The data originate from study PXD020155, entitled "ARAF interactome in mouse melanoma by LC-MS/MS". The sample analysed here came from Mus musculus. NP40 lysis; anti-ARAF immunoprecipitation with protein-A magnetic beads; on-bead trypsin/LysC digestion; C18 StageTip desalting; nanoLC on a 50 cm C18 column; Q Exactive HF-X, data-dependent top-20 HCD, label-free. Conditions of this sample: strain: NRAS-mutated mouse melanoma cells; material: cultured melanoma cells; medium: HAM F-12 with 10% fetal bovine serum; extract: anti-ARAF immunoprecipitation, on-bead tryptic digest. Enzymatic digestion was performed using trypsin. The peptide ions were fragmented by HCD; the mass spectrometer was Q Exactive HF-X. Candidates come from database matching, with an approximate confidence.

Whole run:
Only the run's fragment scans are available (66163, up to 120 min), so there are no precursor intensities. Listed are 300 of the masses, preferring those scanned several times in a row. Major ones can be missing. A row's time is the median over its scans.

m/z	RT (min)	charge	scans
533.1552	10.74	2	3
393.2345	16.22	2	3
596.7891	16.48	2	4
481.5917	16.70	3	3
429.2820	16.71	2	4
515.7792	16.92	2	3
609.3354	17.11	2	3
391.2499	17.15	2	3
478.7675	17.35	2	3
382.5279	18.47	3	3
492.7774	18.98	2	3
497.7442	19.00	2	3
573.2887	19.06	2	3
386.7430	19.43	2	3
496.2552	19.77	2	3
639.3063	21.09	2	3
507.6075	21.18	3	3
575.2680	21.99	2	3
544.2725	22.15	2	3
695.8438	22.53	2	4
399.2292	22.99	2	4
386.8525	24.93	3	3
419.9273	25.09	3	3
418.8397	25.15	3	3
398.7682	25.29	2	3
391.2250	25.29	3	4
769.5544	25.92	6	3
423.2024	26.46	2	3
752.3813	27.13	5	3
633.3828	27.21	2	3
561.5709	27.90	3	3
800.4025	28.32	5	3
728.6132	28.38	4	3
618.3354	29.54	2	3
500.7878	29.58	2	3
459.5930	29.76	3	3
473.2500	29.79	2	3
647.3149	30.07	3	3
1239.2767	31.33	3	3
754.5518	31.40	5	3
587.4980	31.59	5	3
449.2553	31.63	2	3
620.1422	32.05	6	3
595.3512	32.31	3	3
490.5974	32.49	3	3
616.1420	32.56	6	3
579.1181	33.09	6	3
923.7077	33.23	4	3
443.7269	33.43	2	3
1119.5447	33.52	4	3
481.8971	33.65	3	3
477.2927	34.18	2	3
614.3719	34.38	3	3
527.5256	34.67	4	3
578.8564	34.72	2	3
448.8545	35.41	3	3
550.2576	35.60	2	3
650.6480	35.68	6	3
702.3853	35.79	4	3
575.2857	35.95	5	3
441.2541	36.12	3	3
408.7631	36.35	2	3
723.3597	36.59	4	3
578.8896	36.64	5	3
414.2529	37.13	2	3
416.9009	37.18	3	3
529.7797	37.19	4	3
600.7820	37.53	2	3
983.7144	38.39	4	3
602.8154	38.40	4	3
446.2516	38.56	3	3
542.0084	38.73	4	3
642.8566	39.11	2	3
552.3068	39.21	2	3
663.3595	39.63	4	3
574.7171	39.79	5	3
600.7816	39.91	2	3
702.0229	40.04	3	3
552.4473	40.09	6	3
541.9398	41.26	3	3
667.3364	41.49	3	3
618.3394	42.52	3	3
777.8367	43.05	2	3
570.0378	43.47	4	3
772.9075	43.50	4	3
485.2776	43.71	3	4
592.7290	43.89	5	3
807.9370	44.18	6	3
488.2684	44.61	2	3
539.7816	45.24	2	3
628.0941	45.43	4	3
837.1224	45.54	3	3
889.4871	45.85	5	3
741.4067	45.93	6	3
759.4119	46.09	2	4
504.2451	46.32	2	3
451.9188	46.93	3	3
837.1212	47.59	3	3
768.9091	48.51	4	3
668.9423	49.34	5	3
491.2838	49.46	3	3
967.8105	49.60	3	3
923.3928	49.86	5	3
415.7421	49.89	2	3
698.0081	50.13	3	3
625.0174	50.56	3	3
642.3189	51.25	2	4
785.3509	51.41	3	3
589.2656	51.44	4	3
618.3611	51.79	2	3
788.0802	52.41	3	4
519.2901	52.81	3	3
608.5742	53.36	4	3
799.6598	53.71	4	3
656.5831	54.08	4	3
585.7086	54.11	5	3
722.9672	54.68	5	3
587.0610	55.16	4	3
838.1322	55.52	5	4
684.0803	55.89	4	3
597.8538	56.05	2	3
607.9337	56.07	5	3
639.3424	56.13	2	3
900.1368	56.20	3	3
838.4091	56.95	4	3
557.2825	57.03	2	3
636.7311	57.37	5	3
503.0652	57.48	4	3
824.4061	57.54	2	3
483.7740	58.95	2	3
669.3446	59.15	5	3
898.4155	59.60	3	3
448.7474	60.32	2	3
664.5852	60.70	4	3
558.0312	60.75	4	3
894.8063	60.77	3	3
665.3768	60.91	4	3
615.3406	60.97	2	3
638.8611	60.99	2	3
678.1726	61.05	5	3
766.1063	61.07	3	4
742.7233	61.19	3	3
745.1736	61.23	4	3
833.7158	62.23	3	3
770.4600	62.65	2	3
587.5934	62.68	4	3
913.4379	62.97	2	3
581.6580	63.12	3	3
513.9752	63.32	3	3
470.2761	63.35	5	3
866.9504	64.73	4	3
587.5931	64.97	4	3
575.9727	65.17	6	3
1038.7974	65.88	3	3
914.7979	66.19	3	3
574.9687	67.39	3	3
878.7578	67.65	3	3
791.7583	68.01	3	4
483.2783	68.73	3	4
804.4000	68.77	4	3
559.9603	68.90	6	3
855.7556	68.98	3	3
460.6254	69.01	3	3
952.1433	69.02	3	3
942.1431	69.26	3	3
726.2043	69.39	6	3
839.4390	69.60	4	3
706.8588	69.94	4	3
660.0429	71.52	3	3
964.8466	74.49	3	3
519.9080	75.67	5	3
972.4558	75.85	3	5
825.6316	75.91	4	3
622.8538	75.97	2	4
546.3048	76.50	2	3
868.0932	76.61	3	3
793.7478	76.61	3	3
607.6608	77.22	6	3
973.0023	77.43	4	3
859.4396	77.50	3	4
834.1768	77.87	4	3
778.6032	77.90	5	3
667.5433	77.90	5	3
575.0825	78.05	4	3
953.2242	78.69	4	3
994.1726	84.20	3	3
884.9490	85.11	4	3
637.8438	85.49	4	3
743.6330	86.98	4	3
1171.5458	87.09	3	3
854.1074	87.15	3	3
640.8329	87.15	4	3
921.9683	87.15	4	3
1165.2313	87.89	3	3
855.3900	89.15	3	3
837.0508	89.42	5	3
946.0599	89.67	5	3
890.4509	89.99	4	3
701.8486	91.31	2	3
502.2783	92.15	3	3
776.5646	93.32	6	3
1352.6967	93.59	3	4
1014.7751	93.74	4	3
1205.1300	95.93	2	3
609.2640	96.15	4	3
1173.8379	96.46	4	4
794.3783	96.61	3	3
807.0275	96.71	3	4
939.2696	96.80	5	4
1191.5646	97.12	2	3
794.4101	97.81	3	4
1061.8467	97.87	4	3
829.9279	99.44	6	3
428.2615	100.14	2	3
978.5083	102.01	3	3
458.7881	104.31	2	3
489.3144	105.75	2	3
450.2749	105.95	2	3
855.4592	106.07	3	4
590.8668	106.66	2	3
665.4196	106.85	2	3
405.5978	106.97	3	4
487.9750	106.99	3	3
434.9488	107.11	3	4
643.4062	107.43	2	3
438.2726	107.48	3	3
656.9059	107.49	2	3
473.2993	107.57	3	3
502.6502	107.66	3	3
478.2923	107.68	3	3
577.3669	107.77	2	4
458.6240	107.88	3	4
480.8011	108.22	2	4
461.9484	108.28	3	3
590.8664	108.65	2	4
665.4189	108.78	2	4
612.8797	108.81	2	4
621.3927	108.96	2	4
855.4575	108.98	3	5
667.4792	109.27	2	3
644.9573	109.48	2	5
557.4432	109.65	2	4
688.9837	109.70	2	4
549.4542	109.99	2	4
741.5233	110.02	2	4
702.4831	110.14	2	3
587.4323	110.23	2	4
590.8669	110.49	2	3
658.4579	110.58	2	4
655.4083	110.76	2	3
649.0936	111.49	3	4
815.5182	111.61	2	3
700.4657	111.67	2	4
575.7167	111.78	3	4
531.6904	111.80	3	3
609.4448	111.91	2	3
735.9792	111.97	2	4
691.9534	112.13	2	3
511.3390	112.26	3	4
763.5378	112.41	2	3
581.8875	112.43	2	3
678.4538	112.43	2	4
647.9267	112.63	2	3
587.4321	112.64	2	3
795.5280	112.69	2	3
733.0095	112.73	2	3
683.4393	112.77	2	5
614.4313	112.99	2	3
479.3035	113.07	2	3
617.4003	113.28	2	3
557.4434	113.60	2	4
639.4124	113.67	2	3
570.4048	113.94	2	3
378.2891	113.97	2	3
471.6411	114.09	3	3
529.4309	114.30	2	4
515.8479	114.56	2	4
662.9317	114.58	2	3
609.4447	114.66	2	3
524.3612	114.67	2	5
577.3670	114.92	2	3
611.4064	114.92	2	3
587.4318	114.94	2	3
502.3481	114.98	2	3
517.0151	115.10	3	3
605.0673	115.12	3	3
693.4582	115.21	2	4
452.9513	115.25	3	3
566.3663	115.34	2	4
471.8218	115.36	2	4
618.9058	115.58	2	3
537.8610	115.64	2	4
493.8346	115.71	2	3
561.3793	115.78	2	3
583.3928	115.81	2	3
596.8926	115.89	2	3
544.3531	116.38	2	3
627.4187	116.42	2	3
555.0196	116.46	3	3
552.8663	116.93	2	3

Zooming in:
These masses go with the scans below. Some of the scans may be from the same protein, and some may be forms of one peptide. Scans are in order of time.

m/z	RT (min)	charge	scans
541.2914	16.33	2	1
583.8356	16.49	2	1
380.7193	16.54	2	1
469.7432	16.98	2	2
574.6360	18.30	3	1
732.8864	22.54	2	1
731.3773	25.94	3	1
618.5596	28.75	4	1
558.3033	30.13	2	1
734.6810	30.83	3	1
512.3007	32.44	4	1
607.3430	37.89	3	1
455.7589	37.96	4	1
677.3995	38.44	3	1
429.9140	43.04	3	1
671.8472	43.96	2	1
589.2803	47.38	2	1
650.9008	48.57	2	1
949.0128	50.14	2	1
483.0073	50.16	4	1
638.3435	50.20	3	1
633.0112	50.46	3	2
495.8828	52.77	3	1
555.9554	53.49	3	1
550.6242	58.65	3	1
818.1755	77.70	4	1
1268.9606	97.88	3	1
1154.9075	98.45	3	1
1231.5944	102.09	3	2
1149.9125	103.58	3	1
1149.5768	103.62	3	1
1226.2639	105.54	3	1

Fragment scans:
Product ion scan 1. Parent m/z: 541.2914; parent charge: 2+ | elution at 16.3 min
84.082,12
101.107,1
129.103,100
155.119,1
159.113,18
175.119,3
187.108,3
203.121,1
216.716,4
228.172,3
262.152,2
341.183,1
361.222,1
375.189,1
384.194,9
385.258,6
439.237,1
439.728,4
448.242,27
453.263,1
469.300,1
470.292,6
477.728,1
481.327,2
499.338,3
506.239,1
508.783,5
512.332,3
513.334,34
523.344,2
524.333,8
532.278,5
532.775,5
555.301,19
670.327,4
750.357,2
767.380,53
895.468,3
Peptide matches: {"SVKPDGHVSR": 0.99}
Marked peaks:
- 84.08: K-NH3 immonium
- 101.11: K immonium
- 159.11: a2
- 175.12: y1
- 187.11: b2
- 228.17: internal VK
- 262.15: y2
- 341.18: internal KPD
- 361.22: y3
- 375.19: y7-H2O(2+)
- 384.19: y7(2+)
- 439.24: y8-H2O(2+)
- 439.73: y8-NH3(2+)
- 448.24: y8(2+)
- 506.24: internal PDGHV
- 532.78: precursor-NH3(2+)
- 555.30: y5
- 670.33: y6
- 750.36: y7-NH3
- 767.38: y7
- 895.47: y8

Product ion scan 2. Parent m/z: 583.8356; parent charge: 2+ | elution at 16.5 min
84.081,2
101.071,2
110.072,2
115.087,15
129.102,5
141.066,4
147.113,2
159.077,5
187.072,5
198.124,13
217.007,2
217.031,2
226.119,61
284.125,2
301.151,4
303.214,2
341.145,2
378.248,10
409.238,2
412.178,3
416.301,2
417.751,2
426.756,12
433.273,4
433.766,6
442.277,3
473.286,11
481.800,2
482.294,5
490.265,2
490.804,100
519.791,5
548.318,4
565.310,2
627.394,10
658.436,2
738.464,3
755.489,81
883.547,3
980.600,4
Peptide matches: {"ADPQPNKIRK": 0.99}
Marked peaks:
- 84.08: K-NH3 immonium
- 101.07: Q immonium
- 129.10: y1-H2O
- 147.11: y1
- 159.08: a2
- 187.07: b2
- 198.12: internal PQ-CO
- 226.12: internal PQ
- 284.13: b3
- 303.21: y2
- 341.15: internal DPQ
- 378.25: y6(2+)
- 412.18: b4
- 416.30: y3
- 433.77: y7-NH3(2+)
- 442.28: y7(2+)
- 482.29: y8-NH3(2+)
- 490.80: y8(2+)
- 548.32: y9(2+)
- 565.31: internal PQPNK
- 658.44: y5
- 738.46: y6-NH3
- 755.49: y6
- 883.55: y7
- 980.60: y8

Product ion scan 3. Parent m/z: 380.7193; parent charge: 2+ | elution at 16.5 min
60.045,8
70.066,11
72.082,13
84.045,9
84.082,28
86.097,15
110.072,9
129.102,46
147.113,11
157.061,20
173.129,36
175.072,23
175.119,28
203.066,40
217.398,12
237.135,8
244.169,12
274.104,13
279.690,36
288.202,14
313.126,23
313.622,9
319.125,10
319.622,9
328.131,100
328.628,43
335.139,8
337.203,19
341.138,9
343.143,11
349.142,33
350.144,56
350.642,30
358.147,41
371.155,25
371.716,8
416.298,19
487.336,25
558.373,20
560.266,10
Peptide matches: {"SDAAKLR": 0.95}
Marked peaks:
- 60.05: a1
- 84.08: K-NH3 immonium
- 86.10: L/I immonium
- 175.07: a2
- 175.12: y1
- 203.07: b2
- 244.17: y4(2+)
- 274.10: b3
- 279.69: y5(2+)
- 288.20: y2
- 337.20: y6(2+)
- 371.72: precursor-H2O(2+)
- 416.30: y3
- 487.34: y4
- 558.37: y5

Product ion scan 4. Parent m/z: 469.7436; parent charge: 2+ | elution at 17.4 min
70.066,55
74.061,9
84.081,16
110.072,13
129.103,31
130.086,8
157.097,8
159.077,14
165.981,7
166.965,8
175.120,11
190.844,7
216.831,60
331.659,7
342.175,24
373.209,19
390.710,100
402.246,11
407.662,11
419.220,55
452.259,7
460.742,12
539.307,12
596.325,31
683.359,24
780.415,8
Peptide matches: {"TGPSGHNIR": 0.99}
Marked peaks:
- 70.07: P immonium
- 74.06: a1
- 110.07: H immonium
- 159.08: b2
- 175.12: y1
- 390.71: y7(2+)
- 402.25: y3
- 419.22: y8(2+)
- 460.74: precursor-H2O(2+)
- 539.31: y4
- 596.33: y5
- 683.36: y6
- 780.42: y7

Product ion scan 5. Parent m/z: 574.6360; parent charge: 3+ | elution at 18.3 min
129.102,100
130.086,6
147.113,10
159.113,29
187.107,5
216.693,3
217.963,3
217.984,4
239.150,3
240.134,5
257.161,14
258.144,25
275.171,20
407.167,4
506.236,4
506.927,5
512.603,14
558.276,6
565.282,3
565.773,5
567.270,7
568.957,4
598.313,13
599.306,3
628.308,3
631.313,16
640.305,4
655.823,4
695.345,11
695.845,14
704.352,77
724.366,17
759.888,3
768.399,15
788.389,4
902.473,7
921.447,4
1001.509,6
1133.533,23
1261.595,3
Compared with scan 1, this peptide measures about 640.32 Da heavier. Shared peaks include scan 1's b2. Moved by the same mass, divided by the ion's charge: scan 1's y2 to 902.47 (y8 here), y7(2+) to 704.35 (y13(2+) here), y8(2+) to 768.40 (y14(2+) here).
Peptide matches: {"SVKPDGHVSRTPADQK": 0.90}
Marked peaks:
- 129.10: y1-H2O
- 130.09: y1-NH3
- 147.11: y1
- 159.11: a2
- 187.11: b2
- 257.16: y2-H2O
- 258.14: y2-NH3
- 275.17: y2
- 407.17: internal PDGH
- 506.24: internal PDGHV
- 512.60: y14(3+)
- 567.27: b6-NH3
- 568.96: precursor-NH3(3+)
- 598.31: y11(2+)
- 655.82: y12(2+)
- 695.35: y13-H2O(2+)
- 695.85: y13-NH3(2+)
- 704.35: y13(2+)
- 724.37: b14(2+)
- 759.89: y14-NH3(2+)
- 768.40: y14(2+)
- 788.39: b15(2+)
- 902.47: y8

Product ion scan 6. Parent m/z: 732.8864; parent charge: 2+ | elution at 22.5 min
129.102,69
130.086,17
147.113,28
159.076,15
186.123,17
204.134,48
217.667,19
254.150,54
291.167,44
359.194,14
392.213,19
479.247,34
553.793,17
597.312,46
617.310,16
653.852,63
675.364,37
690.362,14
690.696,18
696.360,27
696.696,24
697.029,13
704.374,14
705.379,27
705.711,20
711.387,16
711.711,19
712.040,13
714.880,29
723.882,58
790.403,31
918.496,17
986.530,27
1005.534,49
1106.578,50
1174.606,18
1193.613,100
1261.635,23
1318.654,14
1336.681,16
Peptide matches: {"GTISTSSRPVSTSGK": 0.99}
Marked peaks:
- 129.10: y1-H2O
- 130.09: y1-NH3
- 147.11: y1
- 159.08: b2
- 186.12: y2-H2O
- 204.13: y2
- 254.15: b3-H2O
- 291.17: y3
- 359.19: b4
- 392.21: y4
- 479.25: y5
- 553.79: y11(2+)
- 597.31: y12(2+)
- 653.85: y13(2+)
- 675.36: y7
- 704.37: y14(2+)
- 723.88: precursor-H2O(2+)
- 790.40: b8
- 918.50: y9
- 986.53: b10
- 1005.53: y10
- 1106.58: y11
- 1174.61: b12
- 1193.61: y12
- 1261.64: b13
- 1318.65: b14

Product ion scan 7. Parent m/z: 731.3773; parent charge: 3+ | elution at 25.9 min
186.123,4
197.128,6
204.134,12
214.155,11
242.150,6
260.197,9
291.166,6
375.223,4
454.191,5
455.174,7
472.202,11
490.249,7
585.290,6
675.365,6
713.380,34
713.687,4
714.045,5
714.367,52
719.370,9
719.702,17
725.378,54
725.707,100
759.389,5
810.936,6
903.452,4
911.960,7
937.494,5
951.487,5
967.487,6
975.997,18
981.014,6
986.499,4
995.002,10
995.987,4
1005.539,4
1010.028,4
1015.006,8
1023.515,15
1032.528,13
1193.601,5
Relative to scan 6, the neutral mass is about 727.35 Da heavier. The peaks in common include scan 6's y2, y3, y7, y10 and y12.
Peptide matches: {"QLQSDRGTISTSSRPVSTSGK": 0.99}
Marked peaks:
- 186.12: y2-H2O
- 197.13: internal PV
- 204.13: y2
- 214.16: a2
- 242.15: b2
- 291.17: y3
- 675.37: y7
- 725.38: precursor-H2O(3+)
- 725.71: precursor-NH3(3+)
- 759.39: b14(2+)
- 810.94: y16(2+)
- 903.45: y18-NH3(2+)
- 911.96: y18(2+)
- 951.49: b18(2+)
- 967.49: y19-NH3(2+)
- 976.00: y19(2+)
- 986.50: b19-NH3(2+)
- 995.00: b19(2+)
- 1005.54: y10
- 1015.01: b20-NH3(2+)
- 1023.52: b20(2+)
- 1032.53: y20(2+)
- 1193.60: y12

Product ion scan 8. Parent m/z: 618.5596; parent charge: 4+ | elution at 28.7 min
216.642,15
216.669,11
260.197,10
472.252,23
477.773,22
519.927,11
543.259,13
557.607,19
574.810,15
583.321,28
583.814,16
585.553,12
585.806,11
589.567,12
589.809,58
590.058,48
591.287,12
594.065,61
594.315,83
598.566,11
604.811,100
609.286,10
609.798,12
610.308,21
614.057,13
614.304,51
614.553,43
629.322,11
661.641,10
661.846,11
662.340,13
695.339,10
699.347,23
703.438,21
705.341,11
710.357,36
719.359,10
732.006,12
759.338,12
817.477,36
Peptide matches: {"LRSDSHSRSLS[Phospho]PNHNTLQTLK": 0.45, "LRSDS[Phospho]HSRSLSPNHNTLQTLK": 0.15, "LRSDSHSRS[Phospho]LSPNHNTLQTLK": 0.15, "LRSDSHS[Phospho]RSLSPNHNTLQTLK": 0.10}
These differ only in where the modification sits.
Marked peaks (first sequence):
- 260.20: y2
- 472.25: b4
- 477.77: y8(2+)
- 574.81: y10-NH3(2+)
- 583.32: y10(2+)
- 594.07: precursor-H3PO4(4+)
- 594.32: precursor-H3PO4(4+) 13C
- 604.81: b11-H3PO4(2+)
- 614.06: precursor-H2O(4+)
- 614.30: precursor-NH3(4+)
- 614.55: precursor-NH3(4+) 13C
- 661.64: b17(3+)
- 703.44: y6
- 710.36: b13-H3PO4(2+)
- 817.48: y7

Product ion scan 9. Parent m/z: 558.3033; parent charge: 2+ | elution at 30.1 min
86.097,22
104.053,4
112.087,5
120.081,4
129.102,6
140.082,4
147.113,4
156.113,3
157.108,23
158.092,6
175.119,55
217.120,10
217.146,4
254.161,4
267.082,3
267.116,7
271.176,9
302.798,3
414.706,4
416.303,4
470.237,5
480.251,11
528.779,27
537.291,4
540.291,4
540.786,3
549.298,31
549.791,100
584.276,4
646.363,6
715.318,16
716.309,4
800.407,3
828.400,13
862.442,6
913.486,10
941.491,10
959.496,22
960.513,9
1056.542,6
Peptide matches: {"RPSENMLIR": 0.99}
Marked peaks:
- 86.10: L/I immonium
- 104.05: M immonium
- 112.09: R-NH3 immonium
- 157.11: y1-H2O
- 158.09: y1-NH3
- 175.12: y1
- 254.16: b2
- 271.18: y2-NH3
- 414.71: b7(2+)
- 470.24: b4
- 480.25: y8(2+)
- 549.30: precursor-H2O(2+)
- 549.79: precursor-NH3(2+)
- 584.28: b5
- 646.36: y5
- 715.32: b6
- 800.41: a7
- 828.40: b7
- 862.44: y7
- 913.49: a8
- 941.49: b8
- 959.50: y8

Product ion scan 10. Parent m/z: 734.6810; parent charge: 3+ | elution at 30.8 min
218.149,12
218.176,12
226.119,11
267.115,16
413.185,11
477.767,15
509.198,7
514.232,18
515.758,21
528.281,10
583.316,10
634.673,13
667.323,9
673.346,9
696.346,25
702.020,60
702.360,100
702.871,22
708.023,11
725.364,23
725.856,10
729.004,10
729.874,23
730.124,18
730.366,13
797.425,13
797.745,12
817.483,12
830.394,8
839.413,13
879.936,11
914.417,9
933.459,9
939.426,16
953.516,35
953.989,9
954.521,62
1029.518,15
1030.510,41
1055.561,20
Peptide matches: {"SDSHSRSLS[Phospho]PNHNTLQTLK": 0.20, "S[Phospho]DSHSRSLSPNHNTLQTLK": 0.10, "SDS[Phospho]HSRSLSPNHNTLQTLK": 0.05, "SDSHSRS[Phospho]LSPNHNTLQTLK": 0.05}
These differ only in where the modification sits.
Marked peaks (first sequence):
- 477.77: y8(2+)
- 583.32: y10(2+)
- 702.02: precursor-H3PO4(3+)
- 702.36: precursor-H3PO4(3+) 13C
- 729.00: precursor-NH3(3+)
- 817.48: y7
- 879.94: y15-NH3(2+)
- 939.43: b9-H3PO4
- 954.52: y8

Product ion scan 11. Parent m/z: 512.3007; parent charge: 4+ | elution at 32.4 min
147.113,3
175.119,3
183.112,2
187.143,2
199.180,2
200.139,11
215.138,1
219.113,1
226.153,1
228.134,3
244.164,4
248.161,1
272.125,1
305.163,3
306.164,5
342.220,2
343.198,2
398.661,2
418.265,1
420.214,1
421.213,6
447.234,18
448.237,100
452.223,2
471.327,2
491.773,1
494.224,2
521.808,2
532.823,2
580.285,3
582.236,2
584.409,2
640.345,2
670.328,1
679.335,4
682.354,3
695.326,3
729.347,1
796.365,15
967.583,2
Peptide matches: {"VKDPPKGM[Oxidation]IPPGTQLVKPK": 0.90}
Marked peaks:
- 147.11: y1
- 226.15: y2-H2O
- 244.16: y2
- 343.20: b3
- 471.33: y4
- 491.77: b9(2+)
- 532.82: y10(2+)
- 584.41: y5
- 967.58: y9

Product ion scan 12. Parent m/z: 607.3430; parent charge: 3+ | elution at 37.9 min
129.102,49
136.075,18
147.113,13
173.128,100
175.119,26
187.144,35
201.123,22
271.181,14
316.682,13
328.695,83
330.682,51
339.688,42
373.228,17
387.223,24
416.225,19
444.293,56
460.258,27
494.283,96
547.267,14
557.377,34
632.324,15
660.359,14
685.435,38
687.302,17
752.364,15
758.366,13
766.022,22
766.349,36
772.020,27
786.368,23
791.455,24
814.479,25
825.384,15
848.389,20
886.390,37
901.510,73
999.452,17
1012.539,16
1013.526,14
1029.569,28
Peptide matches: {"IRSHPSLQSEQIGIVR": 0.99}
Marked peaks:
- 173.13: internal SL-CO
- 175.12: y1
- 201.12: internal SL
- 330.68: b6-H2O(2+)
- 339.69: b6(2+)
- 387.22: b7-H2O(2+)
- 444.29: y4
- 460.26: b8(2+)
- 494.28: b4
- 557.38: y5
- 632.32: b11(2+)
- 660.36: b6-H2O
- 685.44: y6
- 791.46: b7
- 814.48: y7
- 901.51: y8
- 1012.54: y9-NH3
- 1029.57: y9

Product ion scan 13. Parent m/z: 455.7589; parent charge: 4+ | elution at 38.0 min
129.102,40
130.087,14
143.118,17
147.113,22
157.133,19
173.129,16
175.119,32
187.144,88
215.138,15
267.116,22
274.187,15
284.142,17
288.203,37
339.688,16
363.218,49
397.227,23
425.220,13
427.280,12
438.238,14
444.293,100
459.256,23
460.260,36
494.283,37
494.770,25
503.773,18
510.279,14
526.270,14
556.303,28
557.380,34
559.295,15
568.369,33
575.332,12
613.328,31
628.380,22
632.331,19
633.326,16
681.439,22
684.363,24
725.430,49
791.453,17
Same neutral mass as scan 12, at another charge and at about the same time. The peaks in common include scan 12's b4, b6(2+), b7, b8(2+), b11(2+), y1, y4 and y5.
Peptide matches: {"IRSHPSLQSEQIGIVR": 0.99}
Marked peaks:
- 175.12: y1
- 274.19: y2
- 339.69: b6(2+)
- 444.29: y4
- 460.26: b8(2+)
- 494.28: b4
- 494.77: b9-H2O(2+)
- 503.77: b9(2+)
- 557.38: y5
- 559.30: b10-H2O(2+)
- 632.33: b11(2+)
- 791.45: b7

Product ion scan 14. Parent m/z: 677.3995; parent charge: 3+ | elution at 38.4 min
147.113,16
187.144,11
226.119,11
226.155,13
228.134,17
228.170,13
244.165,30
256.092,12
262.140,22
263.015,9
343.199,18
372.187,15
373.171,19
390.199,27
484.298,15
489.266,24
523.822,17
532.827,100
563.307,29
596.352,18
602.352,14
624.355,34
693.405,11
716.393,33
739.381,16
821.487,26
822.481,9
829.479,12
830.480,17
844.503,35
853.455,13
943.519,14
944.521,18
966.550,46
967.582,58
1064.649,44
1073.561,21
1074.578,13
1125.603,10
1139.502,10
Compared with scan 11, the neutral mass is about 16.00 Da lighter. The peaks in common include scan 11's b3, y1, y2, y9 and y10(2+).
Peptide matches: {"VKDPPKGMIPPGTQLVKPK": 0.90}
Marked peaks:
- 147.11: y1
- 226.16: y2-H2O
- 228.17: b2
- 244.17: y2
- 343.20: b3
- 484.30: y9(2+)
- 523.82: y10-H2O(2+)
- 532.83: y10(2+)
- 624.36: internal PPKGMI
- 844.50: y16(2+)
- 853.46: b8
- 966.55: b9
- 967.58: y9
- 1064.65: y10

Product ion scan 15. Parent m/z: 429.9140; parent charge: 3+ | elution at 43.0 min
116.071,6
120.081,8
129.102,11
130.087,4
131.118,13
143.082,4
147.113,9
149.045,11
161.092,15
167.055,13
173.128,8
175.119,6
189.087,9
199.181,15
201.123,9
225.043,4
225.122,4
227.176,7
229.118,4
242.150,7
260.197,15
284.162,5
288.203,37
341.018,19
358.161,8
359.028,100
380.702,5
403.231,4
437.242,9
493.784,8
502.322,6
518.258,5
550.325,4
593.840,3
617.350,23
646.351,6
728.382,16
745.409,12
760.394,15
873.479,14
Peptide matches: {"TSLILNKDDIR": 0.99}
Marked peaks:
- 161.09: a2
- 175.12: y1
- 189.09: b2
- 284.16: b3-H2O
- 288.20: y2
- 380.70: y6(2+)
- 403.23: y3
- 437.24: y7(2+)
- 493.78: y8(2+)
- 518.26: y4
- 550.33: y9(2+)
- 593.84: y10(2+)
- 646.35: y5
- 760.39: y6
- 873.48: y7

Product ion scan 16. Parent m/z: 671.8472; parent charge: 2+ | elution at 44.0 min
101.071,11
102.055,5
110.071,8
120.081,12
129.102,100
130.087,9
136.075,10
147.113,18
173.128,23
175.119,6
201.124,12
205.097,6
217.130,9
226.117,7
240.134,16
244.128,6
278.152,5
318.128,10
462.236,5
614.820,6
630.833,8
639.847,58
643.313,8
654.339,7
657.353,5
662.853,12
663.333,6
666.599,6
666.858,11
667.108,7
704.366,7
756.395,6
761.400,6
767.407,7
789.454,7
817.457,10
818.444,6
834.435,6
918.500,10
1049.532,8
Peptide matches: {"EARYIAITM[Oxidation]MK": 0.75, "EARYIAITMM[Oxidation]K": 0.20}
These differ only in where the modification sits.
Marked peaks (first sequence):
- 102.06: a1
- 129.10: y1-H2O
- 130.09: y1-NH3
- 136.08: Y immonium
- 147.11: y1
- 278.15: y2
- 462.24: y4-CH4SO
- 639.85: precursor-CH4SO(2+)
- 663.33: precursor-NH3(2+)
- 704.37: b6
- 789.45: a7
- 817.46: b7
- 918.50: b8

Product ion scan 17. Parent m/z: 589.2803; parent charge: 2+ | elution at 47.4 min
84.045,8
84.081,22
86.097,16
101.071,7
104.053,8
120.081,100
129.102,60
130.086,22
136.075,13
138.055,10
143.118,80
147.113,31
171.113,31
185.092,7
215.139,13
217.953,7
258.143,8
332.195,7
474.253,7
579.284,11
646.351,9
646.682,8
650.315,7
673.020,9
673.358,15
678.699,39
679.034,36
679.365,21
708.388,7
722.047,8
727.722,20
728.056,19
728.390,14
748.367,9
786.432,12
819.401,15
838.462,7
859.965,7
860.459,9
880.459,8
Peptide matches: {"DDKASFYGFK": 0.90}
Marked peaks:
- 84.08: K-NH3 immonium
- 120.08: F immonium
- 129.10: y1-H2O
- 130.09: y1-NH3
- 136.08: Y immonium
- 147.11: y1
- 474.25: y8(2+)
- 748.37: y6
- 819.40: y7

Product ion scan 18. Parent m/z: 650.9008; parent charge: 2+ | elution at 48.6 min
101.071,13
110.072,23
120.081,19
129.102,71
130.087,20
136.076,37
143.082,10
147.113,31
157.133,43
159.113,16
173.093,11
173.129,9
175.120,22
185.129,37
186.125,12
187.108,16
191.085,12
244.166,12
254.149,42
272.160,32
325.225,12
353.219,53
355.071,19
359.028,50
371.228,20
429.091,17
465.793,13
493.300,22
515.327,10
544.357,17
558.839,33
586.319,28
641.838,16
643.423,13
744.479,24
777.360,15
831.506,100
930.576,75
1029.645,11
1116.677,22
Peptide matches: {"ALSVVSTVVRAAK": 0.99}
Marked peaks:
- 129.10: y1-H2O
- 130.09: y1-NH3
- 143.08: internal AA
- 147.11: y1
- 157.13: a2
- 159.11: internal SV-CO
- 185.13: b2
- 187.11: internal SV
- 244.17: a3
- 254.15: b3-H2O
- 272.16: b3
- 353.22: b4-H2O
- 371.23: b4
- 465.79: y9(2+)
- 515.33: y10(2+)
- 544.36: y5
- 558.84: y11(2+)
- 643.42: y6
- 744.48: y7
- 831.51: y8
- 930.58: y9
- 1029.65: y10
- 1116.68: y11

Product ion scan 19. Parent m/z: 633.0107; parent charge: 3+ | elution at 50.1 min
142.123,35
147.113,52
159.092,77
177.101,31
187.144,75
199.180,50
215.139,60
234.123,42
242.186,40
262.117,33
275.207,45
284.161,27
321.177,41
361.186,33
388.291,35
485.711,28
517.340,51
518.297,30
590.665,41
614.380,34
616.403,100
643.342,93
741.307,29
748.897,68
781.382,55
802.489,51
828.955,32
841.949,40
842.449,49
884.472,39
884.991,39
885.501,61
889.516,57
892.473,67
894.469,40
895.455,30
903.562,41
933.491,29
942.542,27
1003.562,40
Peptide matches: {"LTSVHENLNSWVELKK": 0.99}
Marked peaks:
- 147.11: y1
- 159.09: W immonium
- 187.14: a2
- 215.14: b2
- 242.19: internal LK
- 275.21: y2
- 284.16: b3-H2O
- 388.29: y3
- 517.34: y4
- 616.40: y5
- 748.90: y12(2+)
- 781.38: b7
- 802.49: y6
- 841.95: y14(2+)
- 842.45: y14(2+) 13C
- 889.52: y7
- 892.47: y15(2+)
- 894.47: b8
- 1003.56: y8

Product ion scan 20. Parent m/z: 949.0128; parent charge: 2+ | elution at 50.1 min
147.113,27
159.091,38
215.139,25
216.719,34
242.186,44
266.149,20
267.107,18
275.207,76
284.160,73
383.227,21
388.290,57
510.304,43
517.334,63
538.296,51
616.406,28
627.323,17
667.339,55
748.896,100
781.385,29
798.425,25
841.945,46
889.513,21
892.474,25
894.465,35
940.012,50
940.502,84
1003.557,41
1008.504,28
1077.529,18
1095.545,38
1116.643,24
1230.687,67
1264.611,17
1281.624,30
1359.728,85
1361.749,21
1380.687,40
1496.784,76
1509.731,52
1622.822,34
The same neutral mass as scan 19, in a different charge state and at about the same time. Recurring here: scan 19's y3, y4, y5, y7, y8, y12(2+), y14(2+) and y15(2+).
Peptide matches: {"LTSVHENLNSWVELKK": 0.99}
Marked peaks:
- 147.11: y1
- 159.09: W immonium
- 215.14: b2
- 242.19: internal LK
- 267.11: internal HE
- 275.21: y2
- 284.16: b3-H2O
- 383.23: b4-H2O
- 388.29: y3
- 510.30: a5
- 517.33: y4
- 538.30: b5
- 616.41: y5
- 667.34: b6
- 748.90: y12(2+)
- 781.39: b7
- 798.43: y13(2+)
- 841.95: y14(2+)
- 889.51: y7
- 892.47: y15(2+)
- 894.47: b8
- 940.01: precursor-H2O(2+)
- 940.50: precursor-NH3(2+)
- 1003.56: y8
- 1008.50: b9
- 1077.53: b10-H2O
- 1095.55: b10
- 1116.64: y9
- 1230.69: y10
- 1264.61: b11-NH3
- 1281.62: b11
- 1359.73: y11
- 1380.69: b12
- 1496.78: y12
- 1509.73: b13
- 1622.82: b14

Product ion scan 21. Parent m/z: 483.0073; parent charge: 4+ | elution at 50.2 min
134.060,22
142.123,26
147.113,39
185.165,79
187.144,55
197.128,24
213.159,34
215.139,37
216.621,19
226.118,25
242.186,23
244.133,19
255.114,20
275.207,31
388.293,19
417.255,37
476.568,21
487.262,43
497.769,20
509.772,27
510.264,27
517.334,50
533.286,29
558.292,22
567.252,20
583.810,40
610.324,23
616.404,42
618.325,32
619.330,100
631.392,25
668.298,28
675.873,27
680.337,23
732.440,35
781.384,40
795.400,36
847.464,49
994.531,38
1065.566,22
Compared with scan 20, this peptide measures about 31.99 Da heavier. Shared peaks include scan 20's b2, b7, y1, y2, y3, y4 and y5.
Peptide matches: {"LTSVHENLNSW[Dioxidation]VELKK": 0.85}
Marked peaks:
- 147.11: y1
- 187.14: a2
- 197.13: b2-H2O
- 215.14: b2
- 275.21: y2
- 388.29: y3
- 510.26: y12(3+)
- 517.33: y4
- 616.40: y5
- 781.38: b7

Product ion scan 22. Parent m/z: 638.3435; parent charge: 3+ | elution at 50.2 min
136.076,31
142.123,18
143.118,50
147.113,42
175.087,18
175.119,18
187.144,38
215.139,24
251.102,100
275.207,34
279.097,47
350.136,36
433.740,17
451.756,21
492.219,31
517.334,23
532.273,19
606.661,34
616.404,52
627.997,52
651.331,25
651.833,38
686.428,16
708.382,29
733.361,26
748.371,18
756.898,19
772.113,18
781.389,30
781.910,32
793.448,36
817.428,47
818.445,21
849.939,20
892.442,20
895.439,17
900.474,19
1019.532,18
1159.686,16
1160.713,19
Relative to scan 20, the neutral mass is about 16.00 Da heavier. Recurring here: scan 20's b2, b7, y1, y2, y4 and y5. Moved by the same mass, divided by the ion's charge: scan 20's y8 to 1019.53, y12(2+) to 756.90, y14(2+) to 849.94, y15(2+) to 900.47.
Peptide matches: {"LTSVHENLNSW[Oxidation]VELKK": 0.70}
Marked peaks:
- 147.11: y1
- 187.14: a2
- 215.14: b2
- 275.21: y2
- 517.33: y4
- 616.40: y5
- 748.37: y12-NH3(2+)
- 756.90: y12(2+)
- 781.39: b7
- 849.94: y14(2+)
- 900.47: y15(2+)
- 1019.53: y8

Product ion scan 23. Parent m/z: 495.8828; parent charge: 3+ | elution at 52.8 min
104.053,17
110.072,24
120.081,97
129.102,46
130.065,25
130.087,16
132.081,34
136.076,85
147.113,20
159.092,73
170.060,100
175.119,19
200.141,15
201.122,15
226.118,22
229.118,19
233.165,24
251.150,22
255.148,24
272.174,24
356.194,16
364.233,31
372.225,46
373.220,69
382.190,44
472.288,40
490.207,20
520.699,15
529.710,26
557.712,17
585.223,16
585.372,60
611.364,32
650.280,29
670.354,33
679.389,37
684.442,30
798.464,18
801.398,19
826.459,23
Peptide matches: {"WLQPDSYADPQK, carrying a calcium ion in place of two protons (+37.947 Da) at an undetermined site": 0.40}
Marked peaks:
- 129.10: y1-H2O
- 130.09: y1-NH3
- 136.08: Y immonium
- 147.11: y1
- 159.09: W immonium
- 272.17: a2
- 372.23: y3
- 490.21: precursor-NH3(3+)
- 520.70: y9-H2O(2+)
- 529.71: y9(2+)
- 585.22: y10-NH3(2+)
- 650.28: y11(2+)

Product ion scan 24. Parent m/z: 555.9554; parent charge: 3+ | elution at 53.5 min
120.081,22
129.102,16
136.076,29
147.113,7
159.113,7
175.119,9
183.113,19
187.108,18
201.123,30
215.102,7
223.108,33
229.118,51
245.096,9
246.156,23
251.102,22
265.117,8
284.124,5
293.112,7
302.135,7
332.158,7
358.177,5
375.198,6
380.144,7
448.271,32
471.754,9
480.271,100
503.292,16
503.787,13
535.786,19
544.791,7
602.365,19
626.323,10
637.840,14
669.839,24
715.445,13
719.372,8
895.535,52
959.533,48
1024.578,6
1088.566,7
Peptide matches: {"LDVSYEPM[Oxidation]IVKEAR": 0.99}
Marked peaks:
- 136.08: Y immonium
- 159.11: internal VS-CO
- 175.12: y1
- 187.11: internal VS
- 201.12: a2
- 215.10: internal DV
- 223.11: internal SY-CO
- 229.12: b2
- 245.10: internal PM[Oxidation]
- 246.16: y2
- 251.10: internal SY
- 265.12: internal YE-CO
- 284.12: internal DVS-H2O
- 293.11: internal YE
- 302.14: internal DVS
- 358.18: internal PM[Oxidation]I
- 375.20: y3
- 380.14: internal SYE
- 448.27: y8-CH4SO(2+)
- 471.75: y8-NH3(2+)
- 480.27: y8(2+)
- 503.29: y4
- 535.79: y9-H2O(2+)
- 544.79: y9(2+)
- 602.37: y5
- 626.32: y10(2+)
- 637.84: y11-CH4SO(2+)
- 669.84: y11(2+)
- 715.45: y6
- 719.37: y12(2+)
- 895.54: y8-CH4SO
- 959.53: y8
- 1024.58: y9-CH4SO
- 1088.57: y9

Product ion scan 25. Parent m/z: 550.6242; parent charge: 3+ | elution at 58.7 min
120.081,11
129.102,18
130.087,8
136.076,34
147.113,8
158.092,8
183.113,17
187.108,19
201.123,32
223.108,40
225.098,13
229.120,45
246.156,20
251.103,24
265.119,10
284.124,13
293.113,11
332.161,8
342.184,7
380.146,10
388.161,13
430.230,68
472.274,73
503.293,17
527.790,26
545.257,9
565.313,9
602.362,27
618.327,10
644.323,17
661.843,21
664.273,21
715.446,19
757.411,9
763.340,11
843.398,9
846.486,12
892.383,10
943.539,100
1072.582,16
Against scan 24, this peptide measures about 15.99 Da lighter. Recurring here: scan 24's b2, y2, y4, y5 and y6. Moved by the same mass, divided by the ion's charge: that scan's y8 to 943.54, y8(2+) to 472.27, y9 to 1072.58, y10(2+) to 618.33, y11(2+) to 661.84.
Peptide matches: {"LDVSYEPMIVKEAR": 0.99}
Marked peaks:
- 136.08: Y immonium
- 158.09: y1-NH3
- 187.11: internal VS
- 201.12: a2
- 223.11: internal SY-CO
- 229.12: b2
- 246.16: y2
- 251.10: internal SY
- 265.12: internal YE-CO
- 293.11: internal YE
- 342.18: internal PMI
- 380.15: internal SYE
- 472.27: y8(2+)
- 503.29: y4
- 527.79: y9-H2O(2+)
- 602.36: y5
- 618.33: y10(2+)
- 661.84: y11(2+)
- 715.45: y6
- 846.49: y7
- 943.54: y8
- 1072.58: y9

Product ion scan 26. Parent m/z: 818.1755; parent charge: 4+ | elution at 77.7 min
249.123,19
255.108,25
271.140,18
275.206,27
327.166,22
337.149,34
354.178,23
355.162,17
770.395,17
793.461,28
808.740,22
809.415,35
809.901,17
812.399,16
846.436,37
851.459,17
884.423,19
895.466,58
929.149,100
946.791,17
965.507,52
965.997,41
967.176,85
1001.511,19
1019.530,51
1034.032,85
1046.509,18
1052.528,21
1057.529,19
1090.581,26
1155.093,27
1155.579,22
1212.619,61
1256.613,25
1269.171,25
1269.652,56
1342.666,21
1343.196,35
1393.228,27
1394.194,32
Peptide matches: {"VNGTITFIDEIHNDDGVWLRLNEETIKK": 0.90}
Marked peaks:
- 249.12: internal TF
- 271.14: b3
- 275.21: y2
- 354.18: b4-H2O
- 355.16: b4-NH3
- 770.40: y19(3+)
- 793.46: y13(2+)
- 808.74: y20(3+)
- 846.44: y21(3+)
- 895.47: y22(3+)
- 929.15: y23(3+)
- 965.51: y16(2+)
- 1019.53: y26(3+)
- 1034.03: y17(2+)
- 1057.53: y27(3+)
- 1090.58: y18(2+)
- 1155.09: y19(2+)
- 1212.62: y20(2+)
- 1269.17: y21(2+)
- 1342.67: y22(2+)
- 1393.23: y23(2+)

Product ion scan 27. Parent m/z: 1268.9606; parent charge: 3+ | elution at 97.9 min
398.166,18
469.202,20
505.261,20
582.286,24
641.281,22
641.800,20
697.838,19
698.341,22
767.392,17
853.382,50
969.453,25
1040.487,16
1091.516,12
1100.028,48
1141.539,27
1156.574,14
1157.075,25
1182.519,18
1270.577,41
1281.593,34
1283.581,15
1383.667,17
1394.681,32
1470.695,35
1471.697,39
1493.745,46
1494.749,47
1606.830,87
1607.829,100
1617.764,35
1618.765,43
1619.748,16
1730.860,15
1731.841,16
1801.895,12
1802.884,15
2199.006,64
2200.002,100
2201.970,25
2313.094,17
Peptide matches: {"KYSGSSGWPTMVLVLPGNEALFSLETASDYVKDDK": 0.99}
Marked peaks:
- 398.17: internal PGNE
- 469.20: internal PGNEA
- 505.26: y4
- 582.29: internal PGNEAL
- 697.84: b13(2+)
- 698.34: b13(2+) 13C
- 767.39: y6
- 853.38: b8
- 969.45: y8
- 1040.49: y9
- 1091.52: y20-NH3(2+)
- 1100.03: y20(2+)
- 1141.54: y10
- 1156.57: y21(2+)
- 1157.08: y21(2+) 13C
- 1182.52: b11
- 1270.58: y11
- 1281.59: b12
- 1383.67: y12
- 1394.68: b13
- 1470.70: y13
- 1471.70: y13 13C
- 1493.75: b14
- 1494.75: b14 13C
- 1606.83: b15
- 1607.83: b15 13C
- 1617.76: y14
- 1618.77: y14 13C
- 1730.86: y15
- 1801.90: y16
- 1802.88: y16 13C

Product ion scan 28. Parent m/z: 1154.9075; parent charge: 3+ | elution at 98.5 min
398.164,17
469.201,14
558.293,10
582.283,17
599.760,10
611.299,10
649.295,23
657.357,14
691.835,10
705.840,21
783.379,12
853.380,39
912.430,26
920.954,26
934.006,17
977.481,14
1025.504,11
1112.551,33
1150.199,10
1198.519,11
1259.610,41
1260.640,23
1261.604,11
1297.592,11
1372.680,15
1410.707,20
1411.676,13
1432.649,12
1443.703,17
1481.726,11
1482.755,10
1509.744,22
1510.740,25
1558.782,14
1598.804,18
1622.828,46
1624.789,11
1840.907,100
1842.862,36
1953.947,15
Peptide matches: {"KYSGSSGWPTM[Oxidation]VLVLPGNEALFSLETASDYVK": 0.90}
Marked peaks:
- 398.16: internal PGNE
- 469.20: internal PGNEA
- 558.29: internal PTM[Oxidation]VL
- 582.28: internal PGNEAL
- 599.76: b11(2+)
- 611.30: y5
- 649.30: b12(2+)
- 657.36: internal PTM[Oxidation]VLV
- 705.84: b13(2+)
- 783.38: y7
- 853.38: b8
- 912.43: y8
- 920.95: y17(2+)
- 977.48: y18(2+)
- 1025.50: y9
- 1112.55: y10
- 1198.52: b11
- 1259.61: y11
- 1297.59: b12
- 1372.68: y12
- 1509.74: b14
- 1510.74: b14 13C
- 1622.83: b15
- 1840.91: y17
- 1953.95: y18

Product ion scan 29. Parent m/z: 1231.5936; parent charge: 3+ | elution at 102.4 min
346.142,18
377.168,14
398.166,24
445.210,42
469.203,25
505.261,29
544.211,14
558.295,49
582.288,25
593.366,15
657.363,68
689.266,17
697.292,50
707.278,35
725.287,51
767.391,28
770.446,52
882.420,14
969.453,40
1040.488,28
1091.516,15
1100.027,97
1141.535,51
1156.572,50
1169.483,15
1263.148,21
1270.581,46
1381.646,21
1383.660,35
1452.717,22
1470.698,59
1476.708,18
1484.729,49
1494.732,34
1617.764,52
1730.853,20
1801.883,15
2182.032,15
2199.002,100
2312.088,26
Compared with scan 27, this peptide measures about 112.10 Da lighter. Recurring here: that scan's y11, y12, y13, y14, y15, y16, y20(2+) and y21(2+). Shifted by that mass: scan 27's b12 to 1169.48 (b11 here), b14 to 1381.65 (b13 here), b15 to 1494.73 (b14 here).
Peptide matches: {"YSGSSGWPTM[Oxidation]VLVLPGNEALFSLETASDYVKDDK": 0.99}
Marked peaks:
- 346.14: internal PTM[Oxidation]
- 377.17: y3
- 398.17: internal PGNE
- 445.21: internal PTM[Oxidation]V
- 469.20: internal PGNEA
- 505.26: y4
- 558.30: internal PTM[Oxidation]VL
- 582.29: internal PGNEAL
- 657.36: internal PTM[Oxidation]VLV
- 697.29: a7
- 707.28: b7-H2O
- 725.29: b7
- 767.39: y6
- 882.42: y7
- 969.45: y8
- 1040.49: y9
- 1091.52: y20-NH3(2+)
- 1100.03: y20(2+)
- 1141.54: y10
- 1156.57: y21(2+)
- 1169.48: b11
- 1270.58: y11
- 1381.65: b13
- 1383.66: y12
- 1470.70: y13
- 1476.71: b14-H2O
- 1484.73: y27(2+)
- 1494.73: b14
- 1617.76: y14
- 1730.85: y15
- 1801.88: y16
- 2182.03: y20-NH3

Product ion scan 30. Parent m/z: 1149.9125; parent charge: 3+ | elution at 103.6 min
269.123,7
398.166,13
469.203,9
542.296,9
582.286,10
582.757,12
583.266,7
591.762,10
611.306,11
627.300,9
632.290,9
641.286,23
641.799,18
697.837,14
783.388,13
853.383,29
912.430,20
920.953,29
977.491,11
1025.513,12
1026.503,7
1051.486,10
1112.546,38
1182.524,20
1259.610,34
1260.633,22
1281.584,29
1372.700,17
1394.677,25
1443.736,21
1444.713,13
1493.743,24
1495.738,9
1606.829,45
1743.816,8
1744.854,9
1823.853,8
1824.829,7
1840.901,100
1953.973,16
Peptide matches: {"KYSGSSGWPTMVLVLPGNEALFSLETASDYVK selected as M+1": 0.99}
Marked peaks:
- 269.12: internal PGN
- 398.17: internal PGNE
- 469.20: internal PGNEA
- 542.30: internal PTMVL
- 582.29: internal PGNEAL
- 582.76: b11-H2O(2+)
- 591.76: b11(2+)
- 611.31: y5
- 632.29: b12-H2O(2+)
- 697.84: b13(2+)
- 783.39: y7
- 853.38: b8
- 912.43: y8
- 920.95: y17(2+)
- 977.49: y18(2+)
- 1025.51: y9
- 1051.49: b10
- 1112.55: y10
- 1182.52: b11
- 1259.61: y11
- 1281.58: b12
- 1372.70: y12
- 1394.68: b13
- 1443.74: y13
- 1493.74: b14
- 1606.83: b15
- 1823.85: y17-NH3
- 1840.90: y17
- 1953.97: y18

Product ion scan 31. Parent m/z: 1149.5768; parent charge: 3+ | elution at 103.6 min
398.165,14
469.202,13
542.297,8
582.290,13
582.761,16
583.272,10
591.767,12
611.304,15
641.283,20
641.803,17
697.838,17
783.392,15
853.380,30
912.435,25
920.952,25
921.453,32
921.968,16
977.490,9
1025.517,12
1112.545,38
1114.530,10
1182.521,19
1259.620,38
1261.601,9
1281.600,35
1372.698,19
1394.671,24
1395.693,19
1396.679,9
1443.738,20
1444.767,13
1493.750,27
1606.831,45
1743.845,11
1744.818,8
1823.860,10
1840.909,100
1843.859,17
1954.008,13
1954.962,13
Compared with scan 28, this peptide measures about 15.99 Da lighter. Recurring here: that scan's y8, y9, y10, y11, y12, y17, y17(2+) and y18(2+). Moved by the same mass, divided by the ion's charge: scan 28's b11 to 1182.52, b11(2+) to 591.77, b12 to 1281.60, b13(2+) to 697.84, b14 to 1493.75.
Peptide matches: {"KYSGSSGWPTMVLVLPGNEALFSLETASDYVK": 0.90}
Marked peaks:
- 398.17: internal PGNE
- 469.20: internal PGNEA
- 542.30: internal PTMVL
- 582.29: internal PGNEAL
- 582.76: b11-H2O(2+)
- 591.77: b11(2+)
- 611.30: y5
- 697.84: b13(2+)
- 783.39: y7
- 853.38: b8
- 912.44: y8
- 920.95: y17(2+)
- 921.45: y17(2+) 13C
- 977.49: y18(2+)
- 1025.52: y9
- 1112.55: y10
- 1182.52: b11
- 1259.62: y11
- 1281.60: b12
- 1372.70: y12
- 1394.67: b13
- 1443.74: y13
- 1493.75: b14
- 1606.83: b15
- 1743.85: y16
- 1823.86: y17-NH3
- 1840.91: y17
- 1954.01: y18

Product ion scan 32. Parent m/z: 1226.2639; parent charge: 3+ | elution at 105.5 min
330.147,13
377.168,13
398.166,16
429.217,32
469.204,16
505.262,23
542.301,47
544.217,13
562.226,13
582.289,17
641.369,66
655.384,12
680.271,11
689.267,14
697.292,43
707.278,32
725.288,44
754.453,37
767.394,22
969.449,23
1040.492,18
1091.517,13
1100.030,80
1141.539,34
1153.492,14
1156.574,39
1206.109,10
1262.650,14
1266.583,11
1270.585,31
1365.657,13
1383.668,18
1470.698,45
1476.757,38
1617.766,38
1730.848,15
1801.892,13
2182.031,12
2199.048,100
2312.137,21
Compared with scan 29, this peptide measures about 15.99 Da lighter. Recurring here: that scan's y11, y12, y13, y14, y15, y16, y20(2+) and y21(2+). Moved by the same mass, divided by the ion's charge: that scan's b11 to 1153.49, b13 to 1365.66, y27(2+) to 1476.76.
Peptide matches: {"YSGSSGWPTMVLVLPGNEALFSLETASDYVKDDK": 0.99}
Marked peaks:
- 330.15: internal PTM
- 377.17: y3
- 398.17: internal PGNE
- 429.22: internal PTMV
- 469.20: internal PGNEA
- 505.26: y4
- 542.30: internal PTMVL
- 582.29: internal PGNEAL
- 641.37: internal PTMVLV
- 697.29: a7
- 707.28: b7-H2O
- 725.29: b7
- 767.39: y6
- 969.45: y8
- 1040.49: y9
- 1091.52: y20-NH3(2+)
- 1100.03: y20(2+)
- 1141.54: y10
- 1153.49: b11
- 1156.57: y21(2+)
- 1206.11: y22(2+)
- 1262.65: y23(2+)
- 1266.58: b12
- 1270.59: y11
- 1365.66: b13
- 1383.67: y12
- 1470.70: y13
- 1476.76: y27(2+)
- 1617.77: y14
- 1730.85: y15
- 1801.89: y16
- 2182.03: y20-NH3
- 2199.05: y20
- 2312.14: y21

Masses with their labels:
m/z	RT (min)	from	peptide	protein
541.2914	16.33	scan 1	SVKPDGHVSR	Mycbp2
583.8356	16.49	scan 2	ADPQPNKIRK	Mycbp2
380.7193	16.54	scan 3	SDAAKLR	Mycbp2
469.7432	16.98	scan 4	TGPSGHNIR	Mycbp2
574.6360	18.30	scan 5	SVKPDGHVSRTPADQK	Mycbp2
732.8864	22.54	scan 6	GTISTSSRPVSTSGK	Mycbp2
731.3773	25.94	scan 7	QLQSDRGTISTSSRPVSTSGK	Mycbp2
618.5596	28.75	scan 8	LRSDSHSRSLS[Phospho]PNHNTLQTLK (site uncertain)	Mycbp2
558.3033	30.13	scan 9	RPSENMLIR	Mycbp2
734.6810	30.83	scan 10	SDSHSRSLS[Phospho]PNHNTLQTLK (only a guess)	Mycbp2, if the peptide is right
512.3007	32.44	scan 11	VKDPPKGM[Oxidation]IPPGTQLVKPK	Mycbp2
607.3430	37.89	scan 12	IRSHPSLQSEQIGIVR	Mycbp2
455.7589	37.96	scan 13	IRSHPSLQSEQIGIVR	Mycbp2
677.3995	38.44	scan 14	VKDPPKGMIPPGTQLVKPK	Mycbp2
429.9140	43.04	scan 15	TSLILNKDDIR	Mycbp2
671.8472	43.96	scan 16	EARYIAITM[Oxidation]MK (site uncertain)	Mycbp2
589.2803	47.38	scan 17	DDKASFYGFK	Mycbp2
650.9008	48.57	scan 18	ALSVVSTVVRAAK	Mycbp2
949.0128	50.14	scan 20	LTSVHENLNSWVELKK	Mycbp2
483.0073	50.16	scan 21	LTSVHENLNSW[Dioxidation]VELKK	Mycbp2
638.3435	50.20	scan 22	LTSVHENLNSW[Oxidation]VELKK (uncertain)	Mycbp2, if the peptide is right
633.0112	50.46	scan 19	LTSVHENLNSWVELKK	Mycbp2
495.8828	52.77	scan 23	WLQPDSYADPQK + a calcium ion in place of two protons (+37.947 Da) (site open) (only a guess)	Mycbp2, if the peptide is right
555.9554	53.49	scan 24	LDVSYEPM[Oxidation]IVKEAR	Mycbp2
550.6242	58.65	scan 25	LDVSYEPMIVKEAR	Mycbp2
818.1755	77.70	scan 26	VNGTITFIDEIHNDDGVWLRLNEETIKK	Mycbp2
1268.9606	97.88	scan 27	KYSGSSGWPTMVLVLPGNEALFSLETASDYVKDDK	Mycbp2
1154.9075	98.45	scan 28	KYSGSSGWPTM[Oxidation]VLVLPGNEALFSLETASDYVK	Mycbp2
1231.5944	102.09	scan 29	YSGSSGWPTM[Oxidation]VLVLPGNEALFSLETASDYVKDDK	Mycbp2
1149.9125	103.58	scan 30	KYSGSSGWPTMVLVLPGNEALFSLETASDYVK selected as M+1	Mycbp2
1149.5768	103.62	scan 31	KYSGSSGWPTMVLVLPGNEALFSLETASDYVK	Mycbp2
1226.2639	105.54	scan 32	YSGSSGWPTMVLVLPGNEALFSLETASDYVKDDK	Mycbp2

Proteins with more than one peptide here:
- Scans 1, 2, 3, 4, 5, 6, 7, 8, 9, 11, 12, 13, 14, 15, 16, 17, 18, 19, 20, 21, 24, 25, 26, 27, 28, 29, 30, 31 and 32: 21 peptides of E3 ubiquitin-protein ligase MYCBP2 (Mycbp2, Q7TPH6). These scans cover residues 1906-1918, 2080-2136, 2267-2277, 2351-2372, 2391-2399, 2437-2465, 2476-2519, 2616-2624, 2783-2803, 2813-2828 and 2846-2871 of its 4749 residues. Scans 10, 22 and 23 may belong here too.